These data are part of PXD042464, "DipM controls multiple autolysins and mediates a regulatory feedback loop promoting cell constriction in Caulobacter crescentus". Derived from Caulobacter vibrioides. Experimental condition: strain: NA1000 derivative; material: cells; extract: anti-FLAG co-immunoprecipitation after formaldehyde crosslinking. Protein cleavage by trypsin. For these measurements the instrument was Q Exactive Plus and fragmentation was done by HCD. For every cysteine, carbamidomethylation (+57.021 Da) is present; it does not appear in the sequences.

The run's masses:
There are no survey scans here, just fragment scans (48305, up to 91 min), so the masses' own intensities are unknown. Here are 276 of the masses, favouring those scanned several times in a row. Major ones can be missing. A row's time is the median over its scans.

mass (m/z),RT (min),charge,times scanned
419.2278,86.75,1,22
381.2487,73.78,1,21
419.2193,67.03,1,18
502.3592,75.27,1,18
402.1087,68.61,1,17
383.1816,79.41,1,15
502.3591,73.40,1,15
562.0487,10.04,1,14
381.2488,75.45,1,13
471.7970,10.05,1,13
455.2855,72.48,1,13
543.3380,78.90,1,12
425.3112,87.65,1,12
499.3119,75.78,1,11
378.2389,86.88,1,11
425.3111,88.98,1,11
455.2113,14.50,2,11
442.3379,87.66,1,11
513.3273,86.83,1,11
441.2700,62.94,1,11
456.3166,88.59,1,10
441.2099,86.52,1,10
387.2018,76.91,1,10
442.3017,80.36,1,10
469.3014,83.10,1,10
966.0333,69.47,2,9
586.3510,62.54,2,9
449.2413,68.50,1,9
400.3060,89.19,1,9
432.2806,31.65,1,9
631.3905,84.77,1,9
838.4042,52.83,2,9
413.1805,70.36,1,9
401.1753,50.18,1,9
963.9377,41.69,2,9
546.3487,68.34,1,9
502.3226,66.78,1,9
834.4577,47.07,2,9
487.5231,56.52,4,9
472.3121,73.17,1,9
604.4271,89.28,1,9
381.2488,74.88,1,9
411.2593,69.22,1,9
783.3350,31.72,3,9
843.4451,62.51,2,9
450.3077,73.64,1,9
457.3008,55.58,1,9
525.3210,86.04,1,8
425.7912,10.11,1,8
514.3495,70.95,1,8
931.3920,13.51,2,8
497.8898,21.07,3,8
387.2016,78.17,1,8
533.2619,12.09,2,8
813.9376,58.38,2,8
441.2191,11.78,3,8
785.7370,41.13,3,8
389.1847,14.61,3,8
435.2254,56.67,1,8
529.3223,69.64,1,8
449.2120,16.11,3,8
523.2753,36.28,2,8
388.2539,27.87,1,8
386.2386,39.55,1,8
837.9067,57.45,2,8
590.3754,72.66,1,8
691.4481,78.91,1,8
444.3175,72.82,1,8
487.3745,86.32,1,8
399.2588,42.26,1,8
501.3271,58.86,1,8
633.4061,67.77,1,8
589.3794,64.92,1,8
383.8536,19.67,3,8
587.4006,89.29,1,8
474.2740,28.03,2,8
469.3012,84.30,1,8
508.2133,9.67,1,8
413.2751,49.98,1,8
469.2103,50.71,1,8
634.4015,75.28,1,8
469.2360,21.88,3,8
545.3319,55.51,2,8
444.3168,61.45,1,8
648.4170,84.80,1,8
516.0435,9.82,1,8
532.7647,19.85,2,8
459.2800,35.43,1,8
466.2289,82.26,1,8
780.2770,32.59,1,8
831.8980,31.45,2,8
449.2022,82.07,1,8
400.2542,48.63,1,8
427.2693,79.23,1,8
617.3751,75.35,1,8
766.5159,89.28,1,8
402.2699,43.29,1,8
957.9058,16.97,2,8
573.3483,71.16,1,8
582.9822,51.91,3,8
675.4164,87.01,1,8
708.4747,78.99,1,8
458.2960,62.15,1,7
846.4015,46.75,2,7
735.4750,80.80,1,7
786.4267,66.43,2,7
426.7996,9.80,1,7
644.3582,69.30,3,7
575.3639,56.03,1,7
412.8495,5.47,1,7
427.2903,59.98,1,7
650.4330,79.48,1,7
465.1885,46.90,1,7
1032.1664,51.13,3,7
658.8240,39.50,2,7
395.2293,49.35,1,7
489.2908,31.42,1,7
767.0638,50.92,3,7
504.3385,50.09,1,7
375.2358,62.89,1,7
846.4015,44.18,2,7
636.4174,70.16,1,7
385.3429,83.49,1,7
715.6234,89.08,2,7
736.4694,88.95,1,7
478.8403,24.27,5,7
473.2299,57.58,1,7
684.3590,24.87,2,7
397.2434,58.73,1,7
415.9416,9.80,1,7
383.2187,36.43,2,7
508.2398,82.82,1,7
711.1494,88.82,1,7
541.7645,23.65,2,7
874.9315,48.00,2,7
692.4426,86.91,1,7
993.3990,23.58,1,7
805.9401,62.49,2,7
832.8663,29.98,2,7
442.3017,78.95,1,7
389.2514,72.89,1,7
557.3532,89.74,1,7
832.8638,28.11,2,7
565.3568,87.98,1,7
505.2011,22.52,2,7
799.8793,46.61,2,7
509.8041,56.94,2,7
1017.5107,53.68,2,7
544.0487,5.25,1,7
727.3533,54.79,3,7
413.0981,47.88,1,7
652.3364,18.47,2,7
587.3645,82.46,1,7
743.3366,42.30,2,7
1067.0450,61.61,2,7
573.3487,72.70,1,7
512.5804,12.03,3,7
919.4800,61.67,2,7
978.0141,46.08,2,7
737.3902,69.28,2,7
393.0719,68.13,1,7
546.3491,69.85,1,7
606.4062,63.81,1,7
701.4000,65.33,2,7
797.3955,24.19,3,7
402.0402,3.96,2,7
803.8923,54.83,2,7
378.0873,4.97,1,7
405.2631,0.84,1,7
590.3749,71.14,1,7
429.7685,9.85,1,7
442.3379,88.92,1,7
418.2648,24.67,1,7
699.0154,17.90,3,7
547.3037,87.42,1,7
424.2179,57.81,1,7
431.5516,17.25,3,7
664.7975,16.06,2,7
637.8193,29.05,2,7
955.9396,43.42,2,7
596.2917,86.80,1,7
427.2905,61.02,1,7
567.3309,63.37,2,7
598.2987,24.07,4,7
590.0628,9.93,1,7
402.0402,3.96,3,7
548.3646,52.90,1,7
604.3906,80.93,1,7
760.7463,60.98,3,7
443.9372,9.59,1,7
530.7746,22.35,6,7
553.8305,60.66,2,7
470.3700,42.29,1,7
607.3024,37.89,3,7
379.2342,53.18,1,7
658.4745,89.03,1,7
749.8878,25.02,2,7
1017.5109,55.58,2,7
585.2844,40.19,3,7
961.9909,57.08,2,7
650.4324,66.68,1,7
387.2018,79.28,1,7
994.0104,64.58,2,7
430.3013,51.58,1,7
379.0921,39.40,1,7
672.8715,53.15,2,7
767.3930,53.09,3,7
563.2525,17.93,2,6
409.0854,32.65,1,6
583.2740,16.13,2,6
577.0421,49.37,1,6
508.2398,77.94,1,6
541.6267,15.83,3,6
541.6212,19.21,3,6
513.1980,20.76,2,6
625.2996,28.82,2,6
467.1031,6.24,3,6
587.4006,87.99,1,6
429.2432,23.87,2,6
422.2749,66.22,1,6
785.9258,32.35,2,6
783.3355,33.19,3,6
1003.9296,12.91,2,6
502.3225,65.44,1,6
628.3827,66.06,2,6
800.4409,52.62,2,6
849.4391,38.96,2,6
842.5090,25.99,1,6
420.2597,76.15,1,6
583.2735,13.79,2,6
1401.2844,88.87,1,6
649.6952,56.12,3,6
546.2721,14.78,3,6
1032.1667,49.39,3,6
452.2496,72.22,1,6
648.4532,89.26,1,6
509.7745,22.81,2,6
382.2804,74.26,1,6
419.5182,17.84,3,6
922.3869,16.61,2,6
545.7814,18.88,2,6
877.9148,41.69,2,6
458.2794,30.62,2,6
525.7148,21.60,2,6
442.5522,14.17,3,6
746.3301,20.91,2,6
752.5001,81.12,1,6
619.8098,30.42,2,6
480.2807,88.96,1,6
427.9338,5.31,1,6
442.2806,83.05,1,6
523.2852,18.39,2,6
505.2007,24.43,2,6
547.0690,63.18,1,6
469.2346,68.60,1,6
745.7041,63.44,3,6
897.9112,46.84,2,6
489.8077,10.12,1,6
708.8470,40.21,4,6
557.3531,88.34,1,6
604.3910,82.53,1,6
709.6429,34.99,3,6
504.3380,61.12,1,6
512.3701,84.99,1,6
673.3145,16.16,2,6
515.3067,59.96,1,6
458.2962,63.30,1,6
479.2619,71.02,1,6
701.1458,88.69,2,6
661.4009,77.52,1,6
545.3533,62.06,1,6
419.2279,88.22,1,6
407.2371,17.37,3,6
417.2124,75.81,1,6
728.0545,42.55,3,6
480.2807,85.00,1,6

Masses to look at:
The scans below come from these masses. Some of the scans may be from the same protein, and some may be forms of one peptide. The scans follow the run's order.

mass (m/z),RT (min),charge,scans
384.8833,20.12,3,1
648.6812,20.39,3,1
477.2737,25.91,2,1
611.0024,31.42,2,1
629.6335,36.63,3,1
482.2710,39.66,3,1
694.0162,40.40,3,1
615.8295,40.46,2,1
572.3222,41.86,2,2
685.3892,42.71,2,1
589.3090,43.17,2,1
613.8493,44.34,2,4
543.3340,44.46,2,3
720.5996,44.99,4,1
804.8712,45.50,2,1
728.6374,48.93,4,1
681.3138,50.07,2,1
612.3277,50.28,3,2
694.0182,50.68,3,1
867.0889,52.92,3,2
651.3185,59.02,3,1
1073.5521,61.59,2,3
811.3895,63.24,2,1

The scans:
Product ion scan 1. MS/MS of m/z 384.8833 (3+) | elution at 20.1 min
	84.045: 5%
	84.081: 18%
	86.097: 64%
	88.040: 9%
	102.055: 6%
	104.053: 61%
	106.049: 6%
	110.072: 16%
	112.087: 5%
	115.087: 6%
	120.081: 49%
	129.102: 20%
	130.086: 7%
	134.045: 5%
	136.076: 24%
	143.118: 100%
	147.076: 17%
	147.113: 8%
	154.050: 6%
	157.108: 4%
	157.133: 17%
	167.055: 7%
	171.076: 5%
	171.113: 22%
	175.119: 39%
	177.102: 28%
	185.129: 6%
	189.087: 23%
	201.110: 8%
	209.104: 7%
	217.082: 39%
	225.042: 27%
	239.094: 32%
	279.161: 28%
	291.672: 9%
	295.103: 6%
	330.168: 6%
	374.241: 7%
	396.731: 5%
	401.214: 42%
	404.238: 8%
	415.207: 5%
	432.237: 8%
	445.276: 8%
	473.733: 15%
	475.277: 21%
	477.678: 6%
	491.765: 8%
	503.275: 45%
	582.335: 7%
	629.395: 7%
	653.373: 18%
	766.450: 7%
Putative IDs:
* AVSELAHAVGAK (0.99)
Protein: O-succinylhomoserine sulfhydrylase (metZ, A0A0H3C9I9)
Assigned peaks:
  143.118 a2
  86.097 L/I immonium
  171.113 b2
  129.102 y1-H2O
  84.081 K-NH3 immonium
  653.373 y7
  110.072 H immonium
  291.672 y6 2+
  445.276 y5
  491.765 y10 2+
  147.113 y1
  582.335 y6
  374.241 y4
  130.086 y1-NH3
  766.450 y8
  330.168 internal SEL
  102.055 E immonium
  84.045 E-H2O immonium

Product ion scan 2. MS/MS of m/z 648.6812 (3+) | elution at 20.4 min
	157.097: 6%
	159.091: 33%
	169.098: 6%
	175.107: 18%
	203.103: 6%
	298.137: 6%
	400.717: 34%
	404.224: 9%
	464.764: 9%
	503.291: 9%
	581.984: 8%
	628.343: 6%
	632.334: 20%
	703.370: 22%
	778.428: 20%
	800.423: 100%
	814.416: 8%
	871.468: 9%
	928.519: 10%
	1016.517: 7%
Putative IDs:
* TTWGNKGSAIKPAEVASAR (0.90)
Protein: Cytochrome c oxidase polypeptide II (CCNA_01144, A0A0H3C5Q4)
Assigned peaks:
  800.423 y8
  400.717 y8 2+
  159.091 W immonium
  703.370 y7
  632.334 y6
  778.428 y16 2+
  175.107 a2
  928.519 y9
  503.291 y5
  464.764 y9 2+
  404.224 y4
  871.468 y17 2+
  1016.517 b10
  203.103 b2
  298.137 internal PAE
  169.098 internal PA

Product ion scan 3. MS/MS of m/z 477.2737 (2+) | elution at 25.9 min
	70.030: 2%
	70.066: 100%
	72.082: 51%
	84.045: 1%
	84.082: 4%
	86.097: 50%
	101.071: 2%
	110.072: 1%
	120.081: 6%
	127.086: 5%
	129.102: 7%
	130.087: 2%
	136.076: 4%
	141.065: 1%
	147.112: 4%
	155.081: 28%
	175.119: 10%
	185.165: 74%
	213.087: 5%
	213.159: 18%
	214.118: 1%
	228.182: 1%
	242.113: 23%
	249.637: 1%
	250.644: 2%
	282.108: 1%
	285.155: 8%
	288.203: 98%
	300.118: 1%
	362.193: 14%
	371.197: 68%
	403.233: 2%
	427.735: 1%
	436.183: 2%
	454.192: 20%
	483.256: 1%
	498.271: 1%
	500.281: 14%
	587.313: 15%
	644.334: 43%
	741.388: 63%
Putative IDs:
* VLPGSPDLR (0.99)
Protein: Inner membrane protein (CCNA_00072, A0A0H3C2N3)
Assigned peaks:
  70.066 P immonium
  288.203 y2
  185.165 a2
  371.197 y7 2+
  741.388 y7
  72.082 V immonium
  86.097 L/I immonium
  644.334 y6
  155.081 internal PG
  242.113 internal PGS
  454.192 internal PGSPD
  213.159 b2
  587.313 y5
  500.281 y4
  362.193 y7-H2O 2+
  175.119 y1
  285.155 y5-H2O 2+
  127.086 internal PG-CO
  213.087 internal PD
  250.644 y4 2+
  403.233 y3
  483.256 y4-NH3
  300.118 internal SPD
  427.735 y8 2+
  282.108 internal SPD-H2O

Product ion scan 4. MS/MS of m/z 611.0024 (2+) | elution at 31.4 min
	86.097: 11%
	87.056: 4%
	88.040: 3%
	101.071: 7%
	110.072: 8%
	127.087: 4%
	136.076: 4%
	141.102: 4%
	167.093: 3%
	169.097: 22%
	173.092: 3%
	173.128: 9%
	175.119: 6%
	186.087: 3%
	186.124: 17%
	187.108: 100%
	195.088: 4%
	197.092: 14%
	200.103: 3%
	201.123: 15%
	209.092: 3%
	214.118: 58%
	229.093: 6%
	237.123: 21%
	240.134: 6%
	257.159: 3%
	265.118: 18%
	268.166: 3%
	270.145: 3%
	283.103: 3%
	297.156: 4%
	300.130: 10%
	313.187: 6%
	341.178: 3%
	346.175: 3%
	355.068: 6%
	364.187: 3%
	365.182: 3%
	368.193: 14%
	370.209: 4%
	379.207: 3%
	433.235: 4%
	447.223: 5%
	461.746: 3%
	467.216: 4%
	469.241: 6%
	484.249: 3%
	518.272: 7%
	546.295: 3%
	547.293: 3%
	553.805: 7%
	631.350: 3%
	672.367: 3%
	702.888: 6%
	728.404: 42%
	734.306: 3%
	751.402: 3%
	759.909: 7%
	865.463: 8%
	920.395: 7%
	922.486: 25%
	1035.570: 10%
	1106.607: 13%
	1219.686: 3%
Putative IDs: no reliable match
Part of the spectrum fits: VNVNGGAIAIGHPIGASGAR/3 at m/z 611.00, with y1 175.119, b2 214.118, b3 313.187, b5 484.249, y7 631.350, y8 728.404, y9 865.463, y10 922.486, y11 1035.570, y12 1106.607, y13 1219.686

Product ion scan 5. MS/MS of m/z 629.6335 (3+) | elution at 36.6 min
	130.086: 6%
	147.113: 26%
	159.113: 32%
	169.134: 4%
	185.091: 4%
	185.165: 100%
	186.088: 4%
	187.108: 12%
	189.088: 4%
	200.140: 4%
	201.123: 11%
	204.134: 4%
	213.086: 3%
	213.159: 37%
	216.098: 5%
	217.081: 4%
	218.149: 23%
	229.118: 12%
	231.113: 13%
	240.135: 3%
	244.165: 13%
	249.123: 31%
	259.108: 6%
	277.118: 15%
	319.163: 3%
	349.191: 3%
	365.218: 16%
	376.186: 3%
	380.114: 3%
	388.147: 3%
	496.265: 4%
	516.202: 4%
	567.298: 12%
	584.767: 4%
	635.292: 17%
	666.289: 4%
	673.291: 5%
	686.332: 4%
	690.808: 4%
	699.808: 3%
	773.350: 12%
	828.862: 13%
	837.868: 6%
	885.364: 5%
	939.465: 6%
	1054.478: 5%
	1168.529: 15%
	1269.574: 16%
Putative IDs:
* IVEFETNDDEKAMFAK (0.99)
Protein: Malate dehydrogenase (mdh, B8GVT2)
Assigned peaks:
  185.165 a2
  213.159 b2
  249.123 internal EF-CO
  147.113 y1
  218.149 y2
  635.292 y11 2+
  365.218 y3
  1269.574 y11
  1168.529 y10
  277.118 internal EF
  828.862 y14-H2O 2+
  229.118 internal VE
  773.350 y13 2+
  567.298 y5
  201.123 y2-NH3
  259.108 internal EF-H2O
  939.465 y8
  837.868 y14 2+
  130.086 y1-NH3
  1054.478 y9
  216.098 internal TN
  690.808 y12-H2O 2+
  200.140 y2-H2O
  496.265 y4
  584.767 y10 2+
  699.808 y12 2+
  376.186 internal VEF

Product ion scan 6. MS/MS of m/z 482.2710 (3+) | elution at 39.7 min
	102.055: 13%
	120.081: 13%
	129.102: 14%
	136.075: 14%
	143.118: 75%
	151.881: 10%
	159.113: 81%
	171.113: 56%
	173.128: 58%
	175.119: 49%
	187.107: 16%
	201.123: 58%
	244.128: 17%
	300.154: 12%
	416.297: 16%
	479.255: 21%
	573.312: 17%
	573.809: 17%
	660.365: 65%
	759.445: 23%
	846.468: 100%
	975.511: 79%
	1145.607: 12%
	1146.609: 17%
Putative IDs:
* LSVGLESVEDLKR (0.99)
Protein: O-succinylhomoserine sulfhydrylase (metZ, A0A0H3C9I9)
Assigned peaks:
  846.468 y7
  159.113 internal SV-CO
  975.511 y8
  143.118 internal GL-CO
  660.365 y5
  201.123 b2
  173.128 a2
  171.113 internal GL
  175.119 y1
  479.255 y8-H2O 2+
  573.809 y10 2+ isotope
  244.128 internal SVG
  1146.609 y10 isotope
  573.312 y10 2+
  187.107 internal SV
  416.297 y3
  102.055 E immonium
  1145.607 y10
  300.154 internal GLE

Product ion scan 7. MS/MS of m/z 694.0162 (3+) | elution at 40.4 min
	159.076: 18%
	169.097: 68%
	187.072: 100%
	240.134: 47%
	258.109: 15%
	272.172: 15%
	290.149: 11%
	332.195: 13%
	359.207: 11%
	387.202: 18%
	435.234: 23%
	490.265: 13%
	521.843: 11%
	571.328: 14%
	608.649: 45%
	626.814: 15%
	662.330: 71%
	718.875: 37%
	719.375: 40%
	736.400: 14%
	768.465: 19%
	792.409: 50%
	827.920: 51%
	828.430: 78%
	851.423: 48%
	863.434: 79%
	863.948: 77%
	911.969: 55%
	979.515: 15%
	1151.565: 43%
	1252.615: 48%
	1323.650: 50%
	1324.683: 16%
Putative IDs:
* ADAPAAFLATGDKDTTVYPR (0.99)
Protein: Alpha/beta hydrolase family protein (CCNA_02383, A0A0H3CAB5)
Assigned peaks:
  187.072 b2
  863.434 y16 2+
  828.430 b9
  662.330 y12 2+
  169.097 internal AP
  911.969 y17 2+
  827.920 y15 2+
  1323.650 y12
  792.409 y14 2+
  1252.615 y11
  851.423 y7
  240.134 internal APA
  1151.565 y10
  719.375 y6-NH3
  718.875 y13 2+
  435.234 y3
  387.202 internal PAAF
  159.076 a2
  979.515 y8
  272.172 y2
  626.814 y11 2+
  258.109 b3
  736.400 y6
  332.195 internal AFL
  490.265 y8 2+
  290.149 internal AAF

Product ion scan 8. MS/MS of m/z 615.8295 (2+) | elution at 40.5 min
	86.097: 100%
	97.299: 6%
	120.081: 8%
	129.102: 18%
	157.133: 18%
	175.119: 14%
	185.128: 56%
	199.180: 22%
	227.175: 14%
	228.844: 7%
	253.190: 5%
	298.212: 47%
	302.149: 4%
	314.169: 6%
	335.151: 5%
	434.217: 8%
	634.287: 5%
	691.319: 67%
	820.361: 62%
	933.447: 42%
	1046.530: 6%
Putative IDs:
* LALLEGAEVCR (0.99)
Protein: O-succinylhomoserine sulfhydrylase (metZ, A0A0H3C9I9)
Assigned peaks:
  86.097 L/I immonium
  691.319 y6
  820.361 y7
  185.128 b2
  298.212 b3
  933.447 y8
  199.180 internal LL-CO
  157.133 a2
  227.175 internal LL
  175.119 y1
  434.217 y3
  1046.530 y9
  335.151 y2

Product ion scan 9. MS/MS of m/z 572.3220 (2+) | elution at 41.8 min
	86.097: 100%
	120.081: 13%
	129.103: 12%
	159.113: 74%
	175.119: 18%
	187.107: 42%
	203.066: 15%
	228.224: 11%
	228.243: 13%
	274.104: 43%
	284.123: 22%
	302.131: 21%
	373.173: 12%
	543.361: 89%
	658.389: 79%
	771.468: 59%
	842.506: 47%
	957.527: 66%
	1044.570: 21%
Putative IDs:
* VSDALDGLVVR (0.99)
Protein: 2Fe-2S ferredoxin (fdxB, P37098)
Assigned peaks:
  86.097 L/I immonium
  543.361 y5
  658.389 y6
  159.113 a2
  957.527 y9
  771.468 y7
  842.506 y8
  274.104 internal SDA
  187.107 b2
  284.123 b3-H2O
  302.131 b3
  1044.570 y10
  175.119 y1
  203.066 internal SD
  373.173 b4

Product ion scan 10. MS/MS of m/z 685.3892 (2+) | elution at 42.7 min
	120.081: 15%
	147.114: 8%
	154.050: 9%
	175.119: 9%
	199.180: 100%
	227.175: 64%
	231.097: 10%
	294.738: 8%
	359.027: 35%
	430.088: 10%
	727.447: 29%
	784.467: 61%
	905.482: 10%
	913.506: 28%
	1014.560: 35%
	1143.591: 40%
Putative IDs:
* ILETEGPAALSLR (0.99)
Protein: Transcriptional regulator, TetR family (CC_2204, Q9A690)
Assigned peaks:
  199.180 a2
  227.175 b2
  784.467 y8
  1143.591 y11
  1014.560 y10
  727.447 y7
  913.506 y9
  231.097 internal ET
  175.119 y1

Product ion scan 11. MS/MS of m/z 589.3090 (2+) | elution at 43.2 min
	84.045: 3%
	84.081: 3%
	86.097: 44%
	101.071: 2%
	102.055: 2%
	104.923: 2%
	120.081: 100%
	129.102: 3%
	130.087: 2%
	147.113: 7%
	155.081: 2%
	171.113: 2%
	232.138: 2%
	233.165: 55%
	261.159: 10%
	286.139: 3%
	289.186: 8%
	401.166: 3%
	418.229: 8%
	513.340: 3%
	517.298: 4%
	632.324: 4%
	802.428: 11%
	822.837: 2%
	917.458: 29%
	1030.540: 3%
Putative IDs:
* FLDGLDVEAAK (0.99)
Protein: Leucine--tRNA ligase (leuS, B8GW27)
Assigned peaks:
  120.081 F immonium
  233.165 a2
  86.097 L/I immonium
  917.458 y9
  802.428 y8
  261.159 b2
  418.229 y4
  289.186 y3
  147.113 y1
  517.298 y5
  632.324 y6
  129.102 y1-H2O
  84.045 E-H2O immonium
  286.139 internal LDG
  401.166 internal DGLD
  1030.540 y10
  84.081 K-NH3 immonium
  130.087 y1-NH3
  102.055 E immonium
  171.113 internal GL

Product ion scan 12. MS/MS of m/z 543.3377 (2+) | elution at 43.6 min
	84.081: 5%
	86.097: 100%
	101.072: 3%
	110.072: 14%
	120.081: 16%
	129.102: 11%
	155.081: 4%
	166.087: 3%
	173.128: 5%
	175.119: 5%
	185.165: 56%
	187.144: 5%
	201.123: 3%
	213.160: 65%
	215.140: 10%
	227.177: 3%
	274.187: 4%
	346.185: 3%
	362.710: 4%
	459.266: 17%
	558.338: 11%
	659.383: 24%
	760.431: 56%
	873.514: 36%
Putative IDs:
* VLITTVLNGR (0.99)
Protein: Cytochrome c oxidase polypeptide II (CCNA_01144, A0A0H3C5Q4)
Assigned peaks:
  86.097 L/I immonium
  213.160 b2
  760.431 y7
  185.165 a2
  873.514 y8
  659.383 y6
  459.266 y4
  558.338 y5
  215.140 internal IT
  187.144 internal IT-CO
  173.128 internal TV-CO
  175.119 y1
  201.123 internal TV
  227.177 internal LI
  346.185 y3

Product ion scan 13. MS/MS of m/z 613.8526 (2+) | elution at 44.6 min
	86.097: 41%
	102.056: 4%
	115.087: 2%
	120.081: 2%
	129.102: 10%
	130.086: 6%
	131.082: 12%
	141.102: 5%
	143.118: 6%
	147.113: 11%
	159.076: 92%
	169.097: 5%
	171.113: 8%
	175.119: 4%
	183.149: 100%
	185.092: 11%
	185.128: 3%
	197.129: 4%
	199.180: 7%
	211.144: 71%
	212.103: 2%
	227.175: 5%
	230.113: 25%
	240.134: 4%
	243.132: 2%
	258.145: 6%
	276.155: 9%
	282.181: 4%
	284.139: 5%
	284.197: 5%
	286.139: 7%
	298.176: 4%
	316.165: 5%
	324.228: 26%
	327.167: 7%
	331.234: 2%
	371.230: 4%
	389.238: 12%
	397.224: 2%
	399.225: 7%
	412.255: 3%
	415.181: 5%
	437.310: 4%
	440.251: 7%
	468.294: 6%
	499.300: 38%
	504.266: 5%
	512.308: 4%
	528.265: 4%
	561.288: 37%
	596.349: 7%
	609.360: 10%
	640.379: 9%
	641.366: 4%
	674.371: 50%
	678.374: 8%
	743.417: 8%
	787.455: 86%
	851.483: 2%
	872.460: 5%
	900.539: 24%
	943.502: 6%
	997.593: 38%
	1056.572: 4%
Putative IDs:
* TGAPIIIGDIEK (0.99)
Protein: Leucine--tRNA ligase (leuS, B8GW27)
Assigned peaks:
  183.149 internal PI-CO
  159.076 b2
  787.455 y7
  211.144 internal PI
  674.371 y6
  86.097 L/I immonium
  997.593 y9
  499.300 y9 2+
  561.288 y5
  324.228 internal PII
  230.113 b3
  900.539 y8
  389.238 y3
  131.082 a2
  147.113 y1
  129.102 y1-H2O
  609.360 internal PIIIGD
  276.155 y2
  399.225 internal IIGD
  286.139 internal IGD
  199.180 internal II-CO
  440.251 b5
  327.167 b4
  258.145 y2-H2O
  130.086 y1-NH3
  169.097 internal AP
  415.181 internal GDIE
  227.175 internal II
  504.266 y4
  141.102 internal AP-CO
  282.181 internal API
  102.056 E immonium
  371.230 y3-H2O
  437.310 internal PIII
  412.255 a5
  243.132 internal IE
  212.103 b3-H2O
Probably mixed in: AVLAEFGAPVPR/2 at m/z 613.85, with b2 171.113, y1 175.119, b3 284.197, y4 468.294, y6 596.349, y7 743.417, y8 872.460, y9 943.502

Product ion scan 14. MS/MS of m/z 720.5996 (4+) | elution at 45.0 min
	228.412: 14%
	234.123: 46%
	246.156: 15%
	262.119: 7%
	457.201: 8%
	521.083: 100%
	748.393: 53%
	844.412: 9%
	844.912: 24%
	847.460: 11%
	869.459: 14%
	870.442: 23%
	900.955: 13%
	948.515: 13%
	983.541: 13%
Putative IDs:
* NFTQCDSLLIGKDCAAHTVPYIEAR (0.90)
Protein: ABC transporter-associated protein SufB (sufB, A0A0H3C9H3)
Assigned peaks:
  748.393 y6
  234.123 a2
  246.156 y2
  900.955 y16 2+
  948.515 y8
  847.460 y7
  844.412 y15 2+
  262.119 b2

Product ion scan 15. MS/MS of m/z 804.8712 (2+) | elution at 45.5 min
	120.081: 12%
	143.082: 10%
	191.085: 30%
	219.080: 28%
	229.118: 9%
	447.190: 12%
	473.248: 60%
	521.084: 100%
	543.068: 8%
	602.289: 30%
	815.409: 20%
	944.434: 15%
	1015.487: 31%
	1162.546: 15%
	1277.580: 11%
Putative IDs:
* SMLDFAENVEPNSR (0.99)
Protein: 2Fe-2S ferredoxin (fdxB, P37098)
Assigned peaks:
  473.248 y4
  1015.487 y9
  191.085 a2
  602.289 y5
  219.080 b2
  815.409 y7
  1162.546 y10
  944.434 y8
  447.190 b4
  120.081 F immonium
  1277.580 y11
  229.118 internal LD

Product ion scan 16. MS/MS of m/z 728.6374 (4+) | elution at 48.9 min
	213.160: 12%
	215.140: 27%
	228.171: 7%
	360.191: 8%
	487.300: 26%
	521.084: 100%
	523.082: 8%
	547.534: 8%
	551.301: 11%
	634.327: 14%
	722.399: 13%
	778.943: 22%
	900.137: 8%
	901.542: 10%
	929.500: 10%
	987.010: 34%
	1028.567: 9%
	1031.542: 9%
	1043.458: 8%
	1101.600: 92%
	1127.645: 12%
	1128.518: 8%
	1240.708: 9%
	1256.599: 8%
Putative IDs:
* ITYIQHDGAEQVIDVKPGLTVMEGAVK (0.90)
Protein: 2Fe-2S ferredoxin (fdxB, P37098)
Assigned peaks:
  1101.600 y11
  215.140 b2
  778.943 y15 2+
  634.327 y6
  722.399 y14 2+
  213.160 internal VI
  551.301 y11 2+
  929.500 y9-H2O
  1256.599 b11
  360.191 b3-H2O
  1128.518 b10
  228.171 y2-H2O

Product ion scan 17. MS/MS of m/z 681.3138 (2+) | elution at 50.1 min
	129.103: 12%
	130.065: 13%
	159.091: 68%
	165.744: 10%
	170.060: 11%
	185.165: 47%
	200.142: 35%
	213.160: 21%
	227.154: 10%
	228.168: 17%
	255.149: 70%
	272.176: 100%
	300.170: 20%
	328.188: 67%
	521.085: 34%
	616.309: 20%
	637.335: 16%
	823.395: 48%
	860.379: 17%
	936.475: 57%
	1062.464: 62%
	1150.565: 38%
Putative IDs:
* WLAMDEPDWAK (0.90)
Protein: ABC transporter-associated protein SufB (sufB, A0A0H3C9H3)
Assigned peaks:
  272.176 a2
  159.091 W immonium
  1062.464 y9
  616.309 y5
  300.170 b2
  860.379 y7
  129.103 y1-H2O

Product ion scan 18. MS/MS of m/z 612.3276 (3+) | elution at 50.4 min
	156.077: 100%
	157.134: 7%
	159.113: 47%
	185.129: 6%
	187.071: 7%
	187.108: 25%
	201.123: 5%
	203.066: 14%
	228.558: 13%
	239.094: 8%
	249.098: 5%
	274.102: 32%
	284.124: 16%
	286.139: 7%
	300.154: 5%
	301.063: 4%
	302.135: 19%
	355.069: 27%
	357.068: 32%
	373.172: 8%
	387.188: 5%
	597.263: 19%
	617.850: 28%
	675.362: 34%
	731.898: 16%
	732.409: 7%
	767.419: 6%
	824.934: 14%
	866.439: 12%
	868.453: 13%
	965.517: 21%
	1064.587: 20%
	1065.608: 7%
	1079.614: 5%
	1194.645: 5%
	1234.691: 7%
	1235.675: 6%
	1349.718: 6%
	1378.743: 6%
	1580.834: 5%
Relative to scan 9, this peptide measures about 691.33 Da heavier. The peaks in common include that scan's b2, b3 and b4. Shifted by that mass: that scan's y5 to 1234.691 (y11 here), y6 to 1349.718 (y12 here).
Putative IDs:
* VSDALDGLVVRLPESQH (0.99)
Protein: 2Fe-2S ferredoxin (fdxB, P37098)
Assigned peaks:
  156.077 y1
  159.113 a2
  675.362 y12 2+
  274.102 internal SDA
  617.850 y11 2+
  187.108 b2
  965.517 y8
  1064.587 y9
  597.263 y5
  302.135 b3
  284.124 b3-H2O
  731.898 y13 2+
  824.934 y15 2+
  203.066 internal SD
  868.453 y16 2+
  373.172 b4
  1234.691 y11
  187.071 internal DA
  286.139 internal LDG
  157.134 internal AL-CO
  1349.718 y12
  185.129 internal AL
  767.419 y14 2+
  300.154 internal DAL
  387.188 internal SDAL

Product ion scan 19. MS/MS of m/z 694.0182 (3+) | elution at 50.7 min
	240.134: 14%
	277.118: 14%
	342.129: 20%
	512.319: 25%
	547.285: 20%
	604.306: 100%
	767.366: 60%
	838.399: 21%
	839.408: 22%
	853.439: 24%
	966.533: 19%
Putative IDs:
* KNVVAPEDIFEAYGVDSAR (0.90)
Protein: Leucine--tRNA ligase (leuS, B8GW27)
Assigned peaks:
  604.306 y6
  767.366 y7
  512.319 b5
  853.439 b8
  839.408 y8 isotope
  838.399 y8
  342.129 internal PED
  547.285 y5
  966.533 b9
  277.118 internal FE

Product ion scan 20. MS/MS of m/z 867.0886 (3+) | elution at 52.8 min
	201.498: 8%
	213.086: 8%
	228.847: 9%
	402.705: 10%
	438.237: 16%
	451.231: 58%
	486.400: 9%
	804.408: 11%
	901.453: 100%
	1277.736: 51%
Putative IDs:
* LTDALQSEADESPDLLPPQGAEFR (0.60)
Protein: Potassium binding protein Kbp (CCNA_02779, A0A0H3C9Z0), if the peptide is right
Assigned peaks:
  901.453 y8
  451.231 y3
  804.408 y7
  402.705 y7 2+
  213.086 internal PD

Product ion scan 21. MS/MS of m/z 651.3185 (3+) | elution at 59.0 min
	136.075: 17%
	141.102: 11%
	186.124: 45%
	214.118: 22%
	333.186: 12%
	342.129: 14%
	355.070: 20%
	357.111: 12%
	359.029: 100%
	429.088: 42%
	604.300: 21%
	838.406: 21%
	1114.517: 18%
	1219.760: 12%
Putative IDs:
* NVVAPEDIFEAYGVDSAR (0.90)
Protein: Leucine--tRNA ligase (leuS, B8GW27)
Assigned peaks:
  186.124 a2
  214.118 b2
  604.300 y6
  838.406 y8
  1114.517 y10
  136.075 Y immonium
  342.129 internal PED
  333.186 y3

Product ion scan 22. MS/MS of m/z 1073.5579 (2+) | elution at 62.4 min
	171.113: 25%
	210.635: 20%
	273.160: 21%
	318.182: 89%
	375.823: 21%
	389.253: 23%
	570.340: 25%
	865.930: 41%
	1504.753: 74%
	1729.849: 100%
Putative IDs:
* VAFVPGAPFFAENQTPNAIR (0.90)
Protein: Aminotransferase class I family protein (CCNA_02244, A0A0H3C9C3)
Assigned peaks:
  1729.849 y16
  318.182 b3
  1504.753 y13
  171.113 b2
  570.340 y5

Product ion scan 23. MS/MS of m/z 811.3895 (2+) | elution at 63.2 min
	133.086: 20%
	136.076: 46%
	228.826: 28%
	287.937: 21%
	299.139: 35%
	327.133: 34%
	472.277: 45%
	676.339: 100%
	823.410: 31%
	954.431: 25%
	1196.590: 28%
Putative IDs:
* YYVLEMFPYPSGR (0.90)
Protein: Leucine--tRNA ligase (leuS, B8GW27)
Assigned peaks:
  676.339 y6
  136.076 Y immonium
  299.139 a2
  327.133 b2
  823.410 y7
  1196.590 y10

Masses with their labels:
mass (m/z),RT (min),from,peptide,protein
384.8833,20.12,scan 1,AVSELAHAVGAK,metZ
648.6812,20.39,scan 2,TTWGNKGSAIKPAEVASAR,Cytochrome c oxidase polypeptide II (A0A0H3C5Q4)
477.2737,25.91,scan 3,VLPGSPDLR,Inner membrane protein (A0A0H3C2N3)
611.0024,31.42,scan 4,unknown,-
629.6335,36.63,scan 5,IVEFETNDDEKAMFAK,mdh
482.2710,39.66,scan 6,LSVGLESVEDLKR,metZ
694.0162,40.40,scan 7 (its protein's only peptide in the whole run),ADAPAAFLATGDKDTTVYPR,Alpha/beta hydrolase family protein (A0A0H3CAB5) (rests on one peptide)
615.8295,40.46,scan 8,LALLEGAEVCR,metZ
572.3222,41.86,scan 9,VSDALDGLVVR,fdxB
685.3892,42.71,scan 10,ILETEGPAALSLR,"Transcriptional regulator, TetR family (Q9A690)"
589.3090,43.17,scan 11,FLDGLDVEAAK,leuS
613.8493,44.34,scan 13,TGAPIIIGDIEK,leuS
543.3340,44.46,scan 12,VLITTVLNGR,Cytochrome c oxidase polypeptide II (A0A0H3C5Q4)
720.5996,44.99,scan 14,NFTQCDSLLIGKDCAAHTVPYIEAR,sufB
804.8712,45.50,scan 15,SMLDFAENVEPNSR,fdxB
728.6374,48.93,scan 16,ITYIQHDGAEQVIDVKPGLTVMEGAVK,fdxB
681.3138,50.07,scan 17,WLAMDEPDWAK,sufB
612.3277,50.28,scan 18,VSDALDGLVVRLPESQH,fdxB
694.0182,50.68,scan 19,KNVVAPEDIFEAYGVDSAR,leuS
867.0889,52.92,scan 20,LTDALQSEADESPDLLPPQGAEFR (uncertain),"Potassium binding protein Kbp (A0A0H3C9Z0), if the peptide is right"
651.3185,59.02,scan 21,NVVAPEDIFEAYGVDSAR,leuS
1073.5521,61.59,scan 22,VAFVPGAPFFAENQTPNAIR,Aminotransferase class I family protein (A0A0H3C9C3)
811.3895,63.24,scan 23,YYVLEMFPYPSGR,leuS

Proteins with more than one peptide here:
- Scans 1, 6 and 8: 3 peptides of O-succinylhomoserine sulfhydrylase (metZ, A0A0H3C9I9). These scans cover residues 73-83, 170-181 and 373-385 of its 394 residues.
- Scans 2 and 12: 2 peptides of Cytochrome c oxidase polypeptide II (CCNA_01144, A0A0H3C5Q4). These scans cover residues 64-73 and 97-115 of its 130 residues.
- Scans 9, 15, 16 and 18: 4 peptides of 2Fe-2S ferredoxin (fdxB, P37098). These scans cover residues 4-30, 70-83 and 90-106 of its 106 residues.
- Scans 11, 13, 19, 21 and 23: 5 peptides of Leucine--tRNA ligase (leuS, B8GW27). These scans cover residues 35-47, 394-404, 612-623 and 629-647 of its 861 residues.
- Scans 14 and 17: 2 peptides of ABC transporter-associated protein SufB (sufB, A0A0H3C9H3). These scans cover residues 63-73 and 395-419 of its 489 residues.